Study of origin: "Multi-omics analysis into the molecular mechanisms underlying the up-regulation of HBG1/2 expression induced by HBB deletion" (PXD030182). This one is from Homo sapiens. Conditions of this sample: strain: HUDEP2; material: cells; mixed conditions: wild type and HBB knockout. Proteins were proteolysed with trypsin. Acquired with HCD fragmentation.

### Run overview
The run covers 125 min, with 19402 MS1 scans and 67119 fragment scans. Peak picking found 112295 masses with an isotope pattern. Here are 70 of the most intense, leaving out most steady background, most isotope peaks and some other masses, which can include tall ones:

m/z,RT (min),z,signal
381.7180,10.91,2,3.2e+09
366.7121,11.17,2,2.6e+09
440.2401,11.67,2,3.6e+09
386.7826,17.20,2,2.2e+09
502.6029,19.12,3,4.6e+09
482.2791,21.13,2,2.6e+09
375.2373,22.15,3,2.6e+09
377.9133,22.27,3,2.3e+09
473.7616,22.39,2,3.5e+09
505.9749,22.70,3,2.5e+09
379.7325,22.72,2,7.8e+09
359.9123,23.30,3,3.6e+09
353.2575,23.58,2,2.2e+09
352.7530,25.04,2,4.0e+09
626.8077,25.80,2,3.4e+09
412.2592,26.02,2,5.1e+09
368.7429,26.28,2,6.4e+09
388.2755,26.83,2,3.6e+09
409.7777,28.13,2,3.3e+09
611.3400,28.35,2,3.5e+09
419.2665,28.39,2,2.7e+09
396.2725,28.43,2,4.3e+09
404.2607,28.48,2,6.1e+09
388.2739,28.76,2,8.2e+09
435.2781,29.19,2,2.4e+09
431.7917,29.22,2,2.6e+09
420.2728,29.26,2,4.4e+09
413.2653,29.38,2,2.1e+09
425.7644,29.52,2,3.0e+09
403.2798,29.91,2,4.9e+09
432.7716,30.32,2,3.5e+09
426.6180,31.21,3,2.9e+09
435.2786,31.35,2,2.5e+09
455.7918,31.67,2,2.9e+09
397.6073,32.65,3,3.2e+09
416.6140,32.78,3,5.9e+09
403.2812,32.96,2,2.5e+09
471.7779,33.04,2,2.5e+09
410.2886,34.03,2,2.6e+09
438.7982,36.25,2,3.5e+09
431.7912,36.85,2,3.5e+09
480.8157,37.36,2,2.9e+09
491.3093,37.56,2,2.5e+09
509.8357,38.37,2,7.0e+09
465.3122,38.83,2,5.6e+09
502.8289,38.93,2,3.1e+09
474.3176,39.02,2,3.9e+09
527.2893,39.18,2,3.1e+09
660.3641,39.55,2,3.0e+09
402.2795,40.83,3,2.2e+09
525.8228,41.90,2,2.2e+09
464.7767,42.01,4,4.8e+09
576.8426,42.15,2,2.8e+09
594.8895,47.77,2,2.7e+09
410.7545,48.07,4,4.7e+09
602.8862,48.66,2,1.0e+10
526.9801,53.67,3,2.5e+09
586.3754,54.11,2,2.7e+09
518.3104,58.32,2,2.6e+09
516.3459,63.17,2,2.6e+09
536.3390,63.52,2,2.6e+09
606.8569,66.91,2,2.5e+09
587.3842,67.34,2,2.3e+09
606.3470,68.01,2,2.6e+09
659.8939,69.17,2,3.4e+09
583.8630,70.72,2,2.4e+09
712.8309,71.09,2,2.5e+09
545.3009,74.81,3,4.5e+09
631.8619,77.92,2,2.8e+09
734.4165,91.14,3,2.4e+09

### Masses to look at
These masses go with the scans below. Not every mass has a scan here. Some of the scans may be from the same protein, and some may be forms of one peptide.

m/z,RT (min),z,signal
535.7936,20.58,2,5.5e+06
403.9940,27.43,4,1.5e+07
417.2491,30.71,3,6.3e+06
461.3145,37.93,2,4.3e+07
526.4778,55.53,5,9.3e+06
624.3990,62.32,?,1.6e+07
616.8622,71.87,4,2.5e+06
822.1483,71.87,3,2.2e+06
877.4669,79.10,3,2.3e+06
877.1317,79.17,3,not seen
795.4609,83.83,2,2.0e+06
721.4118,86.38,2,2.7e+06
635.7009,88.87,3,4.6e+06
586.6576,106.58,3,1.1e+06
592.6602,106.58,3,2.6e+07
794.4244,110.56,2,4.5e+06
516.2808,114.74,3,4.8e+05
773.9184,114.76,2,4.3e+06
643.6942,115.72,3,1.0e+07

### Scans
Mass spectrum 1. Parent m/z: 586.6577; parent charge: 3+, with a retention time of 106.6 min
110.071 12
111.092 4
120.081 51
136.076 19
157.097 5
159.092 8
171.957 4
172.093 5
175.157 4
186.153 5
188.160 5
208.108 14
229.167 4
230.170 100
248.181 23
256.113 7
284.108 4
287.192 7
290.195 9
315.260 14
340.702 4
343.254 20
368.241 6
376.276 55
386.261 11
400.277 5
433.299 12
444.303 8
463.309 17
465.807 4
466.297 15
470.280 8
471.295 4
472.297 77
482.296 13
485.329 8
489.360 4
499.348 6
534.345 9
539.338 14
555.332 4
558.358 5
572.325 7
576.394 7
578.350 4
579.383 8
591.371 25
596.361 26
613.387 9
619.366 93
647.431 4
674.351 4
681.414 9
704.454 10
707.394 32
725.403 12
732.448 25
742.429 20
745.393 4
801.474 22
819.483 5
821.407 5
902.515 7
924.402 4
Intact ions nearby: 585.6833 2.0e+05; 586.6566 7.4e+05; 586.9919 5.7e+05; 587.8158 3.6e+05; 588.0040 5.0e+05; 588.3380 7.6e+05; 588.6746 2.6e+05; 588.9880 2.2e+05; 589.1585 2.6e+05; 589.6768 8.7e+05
Candidate: [+229.1629]-IEFIST[-18.0106]MEGYK[+229.1629]
Conf.: 0.80
Could also be: [+229.1629]-IEFIS[-18.0106]TMEGYK[+229.1629], probability 0.05
Protein: Gamma-glutamyl hydrolase (GGH, Q92820)
Assigned peaks (best match): F immonium = 120.08 | Y immonium = 136.08 | cleaved tag = 230.17 | a1 = 315.26 | b1 = 343.25 | y1 = 376.28 | a2 = 444.30 | b2 = 472.30 | y2 = 539.34 | y3-18 = 578.35 | a3 = 591.37 | y3 = 596.36 | b3 = 619.37 | a4 = 704.45 | y4-18 = 707.39 | y4 = 725.40 | b4 = 732.45 | b5-18 = 801.47 | b5 = 819.48 | b6 = 902.52

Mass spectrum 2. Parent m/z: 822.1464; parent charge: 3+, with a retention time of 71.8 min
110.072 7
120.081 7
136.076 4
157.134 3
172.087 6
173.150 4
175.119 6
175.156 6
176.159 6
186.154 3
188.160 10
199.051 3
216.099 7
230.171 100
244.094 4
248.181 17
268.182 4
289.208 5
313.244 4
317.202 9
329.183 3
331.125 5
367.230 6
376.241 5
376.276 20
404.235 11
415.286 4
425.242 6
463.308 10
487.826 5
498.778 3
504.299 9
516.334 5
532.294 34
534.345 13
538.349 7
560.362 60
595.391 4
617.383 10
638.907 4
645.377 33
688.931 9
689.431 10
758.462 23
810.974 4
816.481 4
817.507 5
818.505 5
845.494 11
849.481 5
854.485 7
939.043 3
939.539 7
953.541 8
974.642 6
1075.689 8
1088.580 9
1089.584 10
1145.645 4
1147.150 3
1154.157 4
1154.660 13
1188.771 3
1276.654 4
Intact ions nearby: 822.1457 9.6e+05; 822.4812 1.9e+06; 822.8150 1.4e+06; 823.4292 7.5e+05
Candidate: [+229.1629]-SSQLLSQDTSLTGK[+229.1629]PSK[+229.1629]
Conf.: 0.99
Protein: Protein NPAT (NPAT, Q14207)
Assigned peaks: int(SQ) = 216.10 | cleaved tag = 230.17 | int(QD) = 244.09 | a1 = 289.21 | b1 = 317.20 | int(SQL) = 329.18 | int(SQD) = 331.13 | a2 = 376.24 | y1 = 376.28 | b2 = 404.24 | int(GK[+229.1629]) = 415.29 | y2 = 463.31 | y5^2 = 487.83 | a3 = 504.30 | int(TGK[+229.1629]) = 516.33 | b3 = 532.29 | y6^2 = 538.35 | y3 = 560.36 | a4 = 617.38 | b4 = 645.38 | y9^2 = 688.93 | y9^2+i = 689.43 | b5 = 758.46 | b6 = 845.49 | y5 = 974.64 | y6 = 1075.69 | b8 = 1088.58 | b8+i = 1089.58 | y7 = 1188.77 | b10 = 1276.65

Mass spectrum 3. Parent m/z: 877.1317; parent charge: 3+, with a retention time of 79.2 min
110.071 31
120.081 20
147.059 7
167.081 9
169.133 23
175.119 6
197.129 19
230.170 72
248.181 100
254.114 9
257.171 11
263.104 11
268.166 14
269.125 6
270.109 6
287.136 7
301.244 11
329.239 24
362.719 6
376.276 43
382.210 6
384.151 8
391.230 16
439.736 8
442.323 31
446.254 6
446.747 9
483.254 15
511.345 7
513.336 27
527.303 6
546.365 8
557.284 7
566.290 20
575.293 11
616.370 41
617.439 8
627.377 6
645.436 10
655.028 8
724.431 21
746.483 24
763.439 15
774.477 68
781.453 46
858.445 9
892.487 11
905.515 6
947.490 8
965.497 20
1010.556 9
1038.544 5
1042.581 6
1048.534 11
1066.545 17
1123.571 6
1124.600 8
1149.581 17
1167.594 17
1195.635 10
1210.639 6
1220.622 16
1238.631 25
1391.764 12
Candidate: [+229.1629]-VLC[+71.0371]FDSTTAPVANTQGPNHK[+229.1629]
Conf.: 0.90
Protein: Protein NPAT (NPAT, Q14207)
Assigned peaks: H immonium = 110.07 | F immonium = 120.08 | int(PV-28) = 169.13 | int(PV) = 197.13 | cleaved tag = 230.17 | y2^2 = 257.17 | int(FD) = 263.10 | int(APV) = 268.17 | int(GPN) = 269.13 | int(ANT) = 287.14 | a1 = 301.24 | b1 = 329.24 | y4^2 = 362.72 | y1 = 376.28 | int(PVAN) = 382.21 | y5^2 = 391.23 | b2 = 442.32 | y6-17^2 = 446.75 | int(PVANT) = 483.25 | y2 = 513.34 | b3 = 616.37 | y3 = 627.38 | y4 = 724.43 | b4 = 763.44 | y5 = 781.45 | y6-17 = 892.49 | b6-18 = 947.49 | b6 = 965.50 | y7 = 1010.56 | a7 = 1038.54 | b7-18 = 1048.53 | b7 = 1066.55 | y8 = 1124.60 | b8-18 = 1149.58 | b8 = 1167.59 | y9 = 1195.64 | a9 = 1210.64 | b9-18 = 1220.62 | b9 = 1238.63 | y11 = 1391.76

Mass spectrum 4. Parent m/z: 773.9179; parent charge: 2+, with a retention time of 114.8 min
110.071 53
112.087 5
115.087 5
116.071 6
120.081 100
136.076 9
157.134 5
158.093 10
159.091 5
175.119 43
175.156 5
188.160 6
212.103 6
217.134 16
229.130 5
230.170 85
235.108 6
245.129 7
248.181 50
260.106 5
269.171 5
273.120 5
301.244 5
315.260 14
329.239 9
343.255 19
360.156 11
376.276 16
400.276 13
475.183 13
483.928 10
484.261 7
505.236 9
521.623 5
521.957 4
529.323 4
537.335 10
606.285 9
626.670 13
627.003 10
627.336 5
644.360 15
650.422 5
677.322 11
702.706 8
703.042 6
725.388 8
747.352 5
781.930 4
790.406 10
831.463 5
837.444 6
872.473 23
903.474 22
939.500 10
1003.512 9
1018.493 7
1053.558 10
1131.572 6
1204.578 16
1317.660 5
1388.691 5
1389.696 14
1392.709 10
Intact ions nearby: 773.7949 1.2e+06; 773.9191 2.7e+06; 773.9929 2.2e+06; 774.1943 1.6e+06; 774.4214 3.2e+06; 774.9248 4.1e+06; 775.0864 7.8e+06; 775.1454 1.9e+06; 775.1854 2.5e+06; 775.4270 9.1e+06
Candidate: [+229.1629]-LWDEVMQAVAR
Conf.: 0.99
Protein: TRPM8 channel-associated factor 1 (TCAF1, Q9Y4C2)
Assigned peaks: R-17 immonium = 112.09 | y1-17 = 158.09 | W immonium = 159.09 | y1 = 175.12 | y2-17 = 229.13 | cleaved tag = 230.17 | a1 = 315.26 | b1 = 343.26 | int(DEVM) = 475.18 | b3 = 644.36 | b5 = 872.47 | y8 = 903.47 | b6 = 1003.51 | y9 = 1018.49 | b7 = 1131.57 | y10 = 1204.58

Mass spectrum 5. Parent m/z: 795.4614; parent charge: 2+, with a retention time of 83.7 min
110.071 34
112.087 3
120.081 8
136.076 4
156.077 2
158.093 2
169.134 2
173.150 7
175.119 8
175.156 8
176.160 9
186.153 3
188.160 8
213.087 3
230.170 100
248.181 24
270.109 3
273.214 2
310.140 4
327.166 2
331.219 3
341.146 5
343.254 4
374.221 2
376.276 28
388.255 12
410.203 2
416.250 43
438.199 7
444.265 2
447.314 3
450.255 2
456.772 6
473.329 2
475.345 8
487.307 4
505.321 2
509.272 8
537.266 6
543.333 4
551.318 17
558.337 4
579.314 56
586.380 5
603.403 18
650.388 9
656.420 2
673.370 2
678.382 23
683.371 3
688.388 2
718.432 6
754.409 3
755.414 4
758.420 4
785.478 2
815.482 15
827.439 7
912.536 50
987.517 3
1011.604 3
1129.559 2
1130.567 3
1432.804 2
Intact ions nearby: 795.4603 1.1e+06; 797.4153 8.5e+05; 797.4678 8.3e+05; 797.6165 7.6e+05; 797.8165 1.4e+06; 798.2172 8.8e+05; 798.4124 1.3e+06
Candidate: [+229.1629]-WYVPPDQVK[+229.1629]
Conf.: 0.99
Protein: Arf-GAP domain and FG repeat-containing protein 2 (AGFG2, O95081)
Assigned peaks: Y immonium = 136.08 | int(PD) = 213.09 | cleaved tag = 230.17 | int(PPD) = 310.14 | int(PDQ) = 341.15 | y1 = 376.28 | a1 = 388.26 | b1 = 416.25 | int(PPDQ) = 438.20 | y6^2 = 456.77 | y2 = 475.35 | int(PPDQV) = 537.27 | a2 = 551.32 | b2 = 579.31 | y3-17 = 586.38 | y3 = 603.40 | a3 = 650.39 | b3 = 678.38 | y4 = 718.43 | y5 = 815.48 | y6 = 912.54 | b6 = 987.52 | y7 = 1011.60

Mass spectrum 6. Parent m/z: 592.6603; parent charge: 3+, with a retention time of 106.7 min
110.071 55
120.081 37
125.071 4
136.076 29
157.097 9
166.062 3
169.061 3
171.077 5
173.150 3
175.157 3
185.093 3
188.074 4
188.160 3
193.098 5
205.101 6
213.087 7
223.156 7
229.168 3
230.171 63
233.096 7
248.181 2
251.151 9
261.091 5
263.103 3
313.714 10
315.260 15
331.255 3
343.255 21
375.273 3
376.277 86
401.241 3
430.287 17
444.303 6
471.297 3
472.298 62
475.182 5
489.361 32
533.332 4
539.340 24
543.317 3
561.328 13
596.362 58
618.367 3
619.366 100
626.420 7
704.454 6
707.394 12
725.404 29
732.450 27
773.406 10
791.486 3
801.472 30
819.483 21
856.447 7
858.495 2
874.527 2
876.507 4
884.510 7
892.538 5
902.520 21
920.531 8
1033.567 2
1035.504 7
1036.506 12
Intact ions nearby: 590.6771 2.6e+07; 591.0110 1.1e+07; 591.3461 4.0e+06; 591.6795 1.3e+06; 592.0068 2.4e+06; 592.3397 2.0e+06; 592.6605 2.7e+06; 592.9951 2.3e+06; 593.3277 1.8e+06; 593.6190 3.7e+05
Candidate: [+229.1629]-IEFISTMEGYK[+229.1629]
Conf.: 0.99
Protein: Gamma-glutamyl hydrolase (GGH, Q92820)
Assigned peaks: F immonium = 120.08 | Y immonium = 136.08 | int(TM-28) = 205.10 | cleaved tag = 230.17 | int(TM) = 233.10 | int(ME) = 261.09 | a1 = 315.26 | b1 = 343.26 | y1 = 376.28 | a2 = 444.30 | b2 = 472.30 | y2 = 539.34 | y3 = 596.36 | b3 = 619.37 | a4 = 704.45 | y4-18 = 707.39 | y4 = 725.40 | b4 = 732.45 | a5 = 791.49 | b5-18 = 801.47 | b5 = 819.48 | y5 = 856.45 | a6 = 892.54 | b6-18 = 902.52 | b6 = 920.53 | b7-18 = 1033.57
Likely also present: [+229.1629]-ISMPDFDLHLK[+229.1629], charge 3, m/z 592.01; its peaks: b2 = 430.29 | y2 = 489.36 | b3 = 561.33 | y3 = 626.42 | b5 = 773.41 | b7 = 1035.50

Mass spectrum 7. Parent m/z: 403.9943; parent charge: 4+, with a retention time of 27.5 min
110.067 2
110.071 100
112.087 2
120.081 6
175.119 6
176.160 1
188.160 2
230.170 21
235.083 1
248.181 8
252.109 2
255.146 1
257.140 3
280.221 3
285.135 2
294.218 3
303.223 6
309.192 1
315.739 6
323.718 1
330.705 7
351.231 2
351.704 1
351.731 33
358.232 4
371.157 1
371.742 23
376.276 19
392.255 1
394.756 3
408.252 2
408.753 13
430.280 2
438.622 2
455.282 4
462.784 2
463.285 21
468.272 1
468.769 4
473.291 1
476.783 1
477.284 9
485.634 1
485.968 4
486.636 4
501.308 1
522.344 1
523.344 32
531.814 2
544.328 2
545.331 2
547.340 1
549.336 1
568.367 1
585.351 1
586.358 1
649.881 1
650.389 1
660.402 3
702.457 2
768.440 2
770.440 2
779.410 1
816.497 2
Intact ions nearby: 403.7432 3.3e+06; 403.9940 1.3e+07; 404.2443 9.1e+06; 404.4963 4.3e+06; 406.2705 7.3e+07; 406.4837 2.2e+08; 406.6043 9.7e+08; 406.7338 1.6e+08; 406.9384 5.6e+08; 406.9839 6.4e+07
Candidate: [+229.1629]-K[+229.1629]N[+0.9840]NHHFK[+229.1629]
Conf.: 0.95
Protein: Gamma-glutamyl hydrolase (GGH, Q92820)
Assigned peaks: H immonium = 110.07 | F immonium = 120.08 | cleaved tag = 230.17 | int(NH) = 252.11 | int(HF-28) = 257.14 | int(HF) = 285.14 | b1^2 = 294.22 | y3^2 = 330.71 | b2^2 = 351.73 | y1 = 376.28 | b3^2 = 408.75 | b4-18^2 = 468.27 | b4-17^2 = 468.77 | b4^2 = 477.28 | y2 = 523.34 | y3 = 660.40 | b2 = 702.46 | b3 = 816.50

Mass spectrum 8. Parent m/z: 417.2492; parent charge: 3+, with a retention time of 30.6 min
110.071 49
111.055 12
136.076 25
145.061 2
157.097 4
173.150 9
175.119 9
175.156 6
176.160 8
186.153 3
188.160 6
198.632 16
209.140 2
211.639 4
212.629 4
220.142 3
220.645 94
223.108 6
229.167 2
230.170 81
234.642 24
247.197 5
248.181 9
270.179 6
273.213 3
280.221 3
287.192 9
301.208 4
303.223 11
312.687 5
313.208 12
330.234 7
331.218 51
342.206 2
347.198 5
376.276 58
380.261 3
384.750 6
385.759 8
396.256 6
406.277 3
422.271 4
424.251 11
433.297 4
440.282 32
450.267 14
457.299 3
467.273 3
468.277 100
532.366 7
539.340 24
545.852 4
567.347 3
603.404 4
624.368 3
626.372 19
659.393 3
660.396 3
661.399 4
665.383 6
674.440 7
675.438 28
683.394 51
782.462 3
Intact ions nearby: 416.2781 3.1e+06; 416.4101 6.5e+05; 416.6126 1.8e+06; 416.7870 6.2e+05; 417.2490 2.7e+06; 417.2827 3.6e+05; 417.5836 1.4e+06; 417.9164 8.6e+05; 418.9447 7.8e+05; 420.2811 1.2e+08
Candidate: [+229.1629]-THVGSYK[+229.1629]
Conf.: 0.99
Protein: G-rich sequence factor 1 (GRSF1, Q12849)
Assigned peaks: H immonium = 110.07 | Y immonium = 136.08 | int(GS) = 145.06 | int(VG) = 157.10 | cleaved tag = 230.17 | b2^2 = 234.64 | a1 = 303.22 | b4^2 = 312.69 | b1 = 331.22 | b5-18^2 = 347.20 | y1 = 376.28 | a2 = 440.28 | b2-18 = 450.27 | b2 = 468.28 | y2 = 539.34 | b3 = 567.35 | b4 = 624.37 | y3 = 626.37 | y4-18 = 665.38 | y4 = 683.39 | y5 = 782.46

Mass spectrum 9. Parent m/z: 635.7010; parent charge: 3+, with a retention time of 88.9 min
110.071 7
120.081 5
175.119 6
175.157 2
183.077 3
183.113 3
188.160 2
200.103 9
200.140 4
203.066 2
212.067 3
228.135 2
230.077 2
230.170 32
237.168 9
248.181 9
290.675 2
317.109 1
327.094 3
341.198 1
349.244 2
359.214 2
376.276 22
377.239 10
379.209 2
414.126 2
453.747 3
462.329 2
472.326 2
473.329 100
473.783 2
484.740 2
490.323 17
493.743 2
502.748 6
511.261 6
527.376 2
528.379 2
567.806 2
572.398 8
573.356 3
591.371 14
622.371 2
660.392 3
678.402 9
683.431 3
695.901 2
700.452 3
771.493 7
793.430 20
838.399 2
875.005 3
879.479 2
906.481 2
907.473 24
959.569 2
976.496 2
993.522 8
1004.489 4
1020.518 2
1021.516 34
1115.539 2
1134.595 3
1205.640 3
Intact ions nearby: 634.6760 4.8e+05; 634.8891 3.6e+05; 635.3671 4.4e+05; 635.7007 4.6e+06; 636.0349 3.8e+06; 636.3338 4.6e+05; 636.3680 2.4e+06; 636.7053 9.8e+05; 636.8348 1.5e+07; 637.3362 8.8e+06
Candidate: [+229.1629]-FLTSDNNIAQVPK[+229.1629]
Conf.: 0.99
Protein: Protein NPAT (NPAT, Q14207)
Assigned peaks: F immonium = 120.08 | int(AQ) = 200.10 | int(NI-28) = 200.14 | int(SD) = 203.07 | int(NI) = 228.14 | int(DN) = 230.08 | cleaved tag = 230.17 | y2^2 = 237.17 | int(SDN) = 317.11 | a1 = 349.24 | y1 = 376.28 | b1 = 377.24 | a2 = 462.33 | y2 = 473.33 | b2 = 490.32 | y3 = 572.40 | b3-18 = 573.36 | b3 = 591.37 | b4-18 = 660.39 | b4 = 678.40 | y4-17 = 683.43 | y4 = 700.45 | y5 = 771.49 | b5 = 793.43 | a6 = 879.48 | b6 = 907.47 | a7 = 993.52 | b7-17 = 1004.49 | b7 = 1021.52 | b8 = 1134.60 | b9 = 1205.64

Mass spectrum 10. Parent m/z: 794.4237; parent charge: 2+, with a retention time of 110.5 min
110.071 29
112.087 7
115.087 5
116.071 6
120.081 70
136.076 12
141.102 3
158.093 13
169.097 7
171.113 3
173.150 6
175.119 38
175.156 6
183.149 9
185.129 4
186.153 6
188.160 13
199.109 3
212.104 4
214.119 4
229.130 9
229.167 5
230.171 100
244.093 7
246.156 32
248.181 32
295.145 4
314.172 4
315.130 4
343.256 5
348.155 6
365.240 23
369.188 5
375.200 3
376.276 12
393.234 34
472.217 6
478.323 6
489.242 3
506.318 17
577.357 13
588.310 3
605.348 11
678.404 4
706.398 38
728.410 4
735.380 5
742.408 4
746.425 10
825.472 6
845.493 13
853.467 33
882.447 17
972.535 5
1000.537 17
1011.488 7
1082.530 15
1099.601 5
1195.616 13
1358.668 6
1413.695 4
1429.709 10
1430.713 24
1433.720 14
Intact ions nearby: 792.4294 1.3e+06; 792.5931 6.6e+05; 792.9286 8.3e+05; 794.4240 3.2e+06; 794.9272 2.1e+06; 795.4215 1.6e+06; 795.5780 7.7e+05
Candidate: [+229.1629]-YLAEFFVNEAR
Conf.: 0.99
Protein: Gamma-glutamyl hydrolase (GGH, Q92820)
Assigned peaks: R-17 immonium = 112.09 | F immonium = 120.08 | Y immonium = 136.08 | y1-17 = 158.09 | y1 = 175.12 | int(LA) = 185.13 | int(VN) = 214.12 | y2-17 = 229.13 | cleaved tag = 230.17 | int(NE) = 244.09 | y2 = 246.16 | int(FF) = 295.15 | int(LAE) = 314.17 | int(NEA) = 315.13 | int(AEF) = 348.16 | a1 = 365.24 | y3 = 375.20 | b1 = 393.23 | y4-17 = 472.22 | a2 = 478.32 | y4 = 489.24 | b2 = 506.32 | b3 = 577.36 | y5 = 588.31 | a4 = 678.40 | b4 = 706.40 | y6 = 735.38 | a5 = 825.47 | b5 = 853.47 | y7 = 882.45 | a6 = 972.54 | b6 = 1000.54 | y8 = 1011.49 | y9 = 1082.53 | b7 = 1099.60 | y10 = 1195.62

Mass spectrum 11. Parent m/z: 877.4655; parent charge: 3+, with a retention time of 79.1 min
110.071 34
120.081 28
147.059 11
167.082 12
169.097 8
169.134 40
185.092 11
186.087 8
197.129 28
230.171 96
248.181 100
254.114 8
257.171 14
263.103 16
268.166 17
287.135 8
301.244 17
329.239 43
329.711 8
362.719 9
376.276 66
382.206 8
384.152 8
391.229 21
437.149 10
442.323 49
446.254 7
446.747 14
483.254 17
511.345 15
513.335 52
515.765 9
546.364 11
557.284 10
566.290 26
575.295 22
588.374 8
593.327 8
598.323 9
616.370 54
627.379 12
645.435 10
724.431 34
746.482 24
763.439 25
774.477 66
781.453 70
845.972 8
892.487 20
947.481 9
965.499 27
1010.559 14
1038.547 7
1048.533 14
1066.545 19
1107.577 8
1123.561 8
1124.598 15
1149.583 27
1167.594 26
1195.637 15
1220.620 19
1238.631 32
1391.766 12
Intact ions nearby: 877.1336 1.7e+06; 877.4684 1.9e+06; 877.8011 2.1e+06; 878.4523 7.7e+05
Candidate: [+229.1629]-VLC[+71.0371]FDSTTAPVANTQGPNHK[+229.1629] as its M+1 isotope
Conf.: 0.90
Protein: Protein NPAT (NPAT, Q14207)
Assigned peaks: H immonium = 110.07 | F immonium = 120.08 | int(AP) = 169.10 | int(PV-28) = 169.13 | int(AN) = 186.09 | int(PV) = 197.13 | cleaved tag = 230.17 | y2^2 = 257.17 | int(FD) = 263.10 | int(APV) = 268.17 | int(ANT) = 287.14 | a1 = 301.24 | b1 = 329.24 | y4^2 = 362.72 | y1 = 376.28 | y5^2 = 391.23 | int(C[+71.0371]FD) = 437.15 | b2 = 442.32 | y6-17^2 = 446.75 | int(PVANT) = 483.25 | y2 = 513.34 | a3 = 588.37 | y9^2 = 598.32 | b3 = 616.37 | y3 = 627.38 | y4 = 724.43 | b4 = 763.44 | y5 = 781.45 | y6-17 = 892.49 | b6-18 = 947.48 | b6 = 965.50 | y7 = 1010.56 | a7 = 1038.55 | b7-18 = 1048.53 | b7 = 1066.55 | y8-17 = 1107.58 | y8 = 1124.60 | b8-18 = 1149.58 | b8 = 1167.59 | y9 = 1195.64 | b9-18 = 1220.62 | b9 = 1238.63 | y11 = 1391.77

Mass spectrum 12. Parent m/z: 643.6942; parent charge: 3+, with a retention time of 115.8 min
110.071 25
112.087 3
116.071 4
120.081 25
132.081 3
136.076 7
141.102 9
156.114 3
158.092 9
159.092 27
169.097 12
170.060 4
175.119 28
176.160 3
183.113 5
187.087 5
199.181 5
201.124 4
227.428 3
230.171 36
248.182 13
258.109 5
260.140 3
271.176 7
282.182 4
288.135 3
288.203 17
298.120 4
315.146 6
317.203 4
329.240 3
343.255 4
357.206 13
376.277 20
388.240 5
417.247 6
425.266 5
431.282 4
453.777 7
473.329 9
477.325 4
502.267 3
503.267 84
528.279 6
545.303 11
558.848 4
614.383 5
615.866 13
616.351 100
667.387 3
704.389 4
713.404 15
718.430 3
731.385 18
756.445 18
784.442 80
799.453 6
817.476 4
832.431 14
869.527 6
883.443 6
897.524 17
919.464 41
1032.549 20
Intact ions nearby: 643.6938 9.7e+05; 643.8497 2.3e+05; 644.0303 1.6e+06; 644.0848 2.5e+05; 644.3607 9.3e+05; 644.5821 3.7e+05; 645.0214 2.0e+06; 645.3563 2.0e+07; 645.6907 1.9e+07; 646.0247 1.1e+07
Candidate: [+229.1629]-SADLPAIISTWQELR
Conf.: 0.99
Protein: Serine--tRNA ligase, mitochondrial (SARS2, Q9NP81)
Assigned peaks: R-17 immonium = 112.09 | int(PA-28) = 141.10 | y1-17 = 158.09 | W immonium = 159.09 | int(PA) = 169.10 | y1 = 175.12 | int(IS-18) = 183.11 | int(IS) = 201.12 | cleaved tag = 230.17 | int(QE) = 258.11 | int(TW-28) = 260.14 | y2-17 = 271.18 | int(LPA) = 282.18 | int(TW) = 288.14 | y2 = 288.20 | int(WQ) = 315.15 | b1 = 317.20 | b2 = 388.24 | y3 = 417.25 | b3 = 503.27 | y4-17 = 528.28 | y4 = 545.30 | b4 = 616.35 | b5 = 713.40 | y5 = 731.39 | a6 = 756.45 | b6 = 784.44 | y6 = 832.43 | a7 = 869.53 | b7 = 897.52 | y7 = 919.46 | y8 = 1032.55

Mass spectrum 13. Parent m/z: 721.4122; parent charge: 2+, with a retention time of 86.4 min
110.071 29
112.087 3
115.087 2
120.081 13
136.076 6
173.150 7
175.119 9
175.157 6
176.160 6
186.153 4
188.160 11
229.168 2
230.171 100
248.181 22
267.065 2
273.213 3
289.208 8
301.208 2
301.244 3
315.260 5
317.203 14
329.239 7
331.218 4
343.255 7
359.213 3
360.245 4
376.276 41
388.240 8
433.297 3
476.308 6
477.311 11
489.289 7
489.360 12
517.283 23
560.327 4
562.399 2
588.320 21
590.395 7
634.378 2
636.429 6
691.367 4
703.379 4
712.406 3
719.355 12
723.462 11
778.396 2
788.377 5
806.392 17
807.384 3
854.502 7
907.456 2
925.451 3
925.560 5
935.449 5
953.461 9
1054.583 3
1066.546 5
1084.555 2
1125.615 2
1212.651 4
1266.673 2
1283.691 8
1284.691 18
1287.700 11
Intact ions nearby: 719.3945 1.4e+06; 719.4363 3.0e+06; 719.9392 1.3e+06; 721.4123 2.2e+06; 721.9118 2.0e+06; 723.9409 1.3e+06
Candidate: [+229.1629]-SAEAMSFLK[+229.1629]
Conf.: 0.99
Protein: Kinesin-like protein KIF26A (KIF26A, Q9ULI4)
Assigned peaks: F immonium = 120.08 | cleaved tag = 230.17 | a1 = 289.21 | b1 = 317.20 | a2 = 360.25 | y1 = 376.28 | b2 = 388.24 | a3 = 489.29 | y2 = 489.36 | b3 = 517.28 | a4 = 560.33 | b4 = 588.32 | y3 = 636.43 | a5 = 691.37 | precursor-18^2 = 712.41 | b5 = 719.36 | y4 = 723.46 | a6 = 778.40 | b6-18 = 788.38 | b6 = 806.39 | y5 = 854.50 | b7-18 = 935.45 | b7 = 953.46 | y7 = 1054.58 | b8 = 1066.55 | y8 = 1125.62

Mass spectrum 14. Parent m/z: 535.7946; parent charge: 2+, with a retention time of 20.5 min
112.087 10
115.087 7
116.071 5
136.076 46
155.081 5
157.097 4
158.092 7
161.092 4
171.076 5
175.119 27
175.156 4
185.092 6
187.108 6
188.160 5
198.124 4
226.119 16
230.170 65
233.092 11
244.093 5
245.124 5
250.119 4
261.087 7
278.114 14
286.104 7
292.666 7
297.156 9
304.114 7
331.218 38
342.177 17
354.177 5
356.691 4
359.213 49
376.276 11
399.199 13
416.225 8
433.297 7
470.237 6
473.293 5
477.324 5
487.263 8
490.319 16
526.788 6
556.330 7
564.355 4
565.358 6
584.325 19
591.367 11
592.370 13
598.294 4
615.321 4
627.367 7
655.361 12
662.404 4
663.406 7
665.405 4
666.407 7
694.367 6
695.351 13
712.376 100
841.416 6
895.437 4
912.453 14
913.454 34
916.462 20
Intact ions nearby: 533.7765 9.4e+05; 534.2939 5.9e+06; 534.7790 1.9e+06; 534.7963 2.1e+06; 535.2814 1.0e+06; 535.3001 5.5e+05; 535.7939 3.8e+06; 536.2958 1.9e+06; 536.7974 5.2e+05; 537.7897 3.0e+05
Candidate: [+229.1629]-EPQAGPSR
Conf.: 0.99
Protein: Kinesin-like protein KIF26A (KIF26A, Q9ULI4)
Assigned peaks: R-17 immonium = 112.09 | int(GP) = 155.08 | int(PS-28) = 157.10 | y1-17 = 158.09 | y1 = 175.12 | int(PS) = 185.09 | int(PQ-28) = 198.12 | int(PQ) = 226.12 | cleaved tag = 230.17 | y2-17 = 245.12 | int(PQA) = 297.16 | a1 = 331.22 | y3-17 = 342.18 | int(PQAG) = 354.18 | y7^2 = 356.69 | b1 = 359.21 | y4-17 = 399.20 | y4 = 416.23 | y5-17 = 470.24 | y5 = 487.26 | precursor-18^2 = 526.79 | a3 = 556.33 | b3 = 584.33 | y6-17 = 598.29 | y6 = 615.32 | a4 = 627.37 | b4 = 655.36 | b5-18 = 694.37 | b5-17 = 695.35 | b5 = 712.38

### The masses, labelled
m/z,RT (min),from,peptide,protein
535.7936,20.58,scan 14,[+229.1629]-EPQAGPSR,KIF26A
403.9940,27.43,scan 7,[+229.1629]-K[+229.1629]N[+0.9840]NHHFK[+229.1629],GGH
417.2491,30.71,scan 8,[+229.1629]-THVGSYK[+229.1629],GRSF1
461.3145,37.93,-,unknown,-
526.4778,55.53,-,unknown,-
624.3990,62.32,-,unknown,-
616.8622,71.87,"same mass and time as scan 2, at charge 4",[+229.1629]-SSQLLSQDTSLTGK[+229.1629]PSK[+229.1629],NPAT
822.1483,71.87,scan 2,[+229.1629]-SSQLLSQDTSLTGK[+229.1629]PSK[+229.1629],NPAT
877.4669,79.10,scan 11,[+229.1629]-VLC[+71.0371]FDSTTAPVANTQGPNHK[+229.1629] as its M+1 isotope,NPAT
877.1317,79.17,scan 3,[+229.1629]-VLC[+71.0371]FDSTTAPVANTQGPNHK[+229.1629],NPAT
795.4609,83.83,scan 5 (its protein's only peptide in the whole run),[+229.1629]-WYVPPDQVK[+229.1629],AGFG2 (rests on one peptide)
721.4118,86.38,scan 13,[+229.1629]-SAEAMSFLK[+229.1629],KIF26A
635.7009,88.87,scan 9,[+229.1629]-FLTSDNNIAQVPK[+229.1629],NPAT
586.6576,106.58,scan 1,[+229.1629]-IEFIST[-18.0106]MEGYK[+229.1629] (site uncertain),GGH
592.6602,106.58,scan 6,[+229.1629]-IEFISTMEGYK[+229.1629],GGH
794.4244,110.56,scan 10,[+229.1629]-YLAEFFVNEAR,GGH
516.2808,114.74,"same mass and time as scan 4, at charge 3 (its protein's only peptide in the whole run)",[+229.1629]-LWDEVMQAVAR,TCAF1 (rests on one peptide)
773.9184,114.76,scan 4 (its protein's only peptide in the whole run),[+229.1629]-LWDEVMQAVAR,TCAF1 (rests on one peptide)
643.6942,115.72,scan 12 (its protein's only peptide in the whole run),[+229.1629]-SADLPAIISTWQELR,SARS2 (rests on one peptide)

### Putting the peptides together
- Scans 1, 6, 7 and 10: 3 peptides of Gamma-glutamyl hydrolase (GGH, Q92820). These scans cover residues 225-235 and 270-287 of its 318 residues.
- Scans 2, 3, 9 and 11: 3 peptides of Protein NPAT (NPAT, Q14207). These scans cover residues 270-282, 530-546 and 1063-1082 of its 1427 residues.
- Scans 13 and 14: 2 peptides of Kinesin-like protein KIF26A (KIF26A, Q9ULI4). These scans cover residues 387-395 and 1191-1198 of its 1882 residues.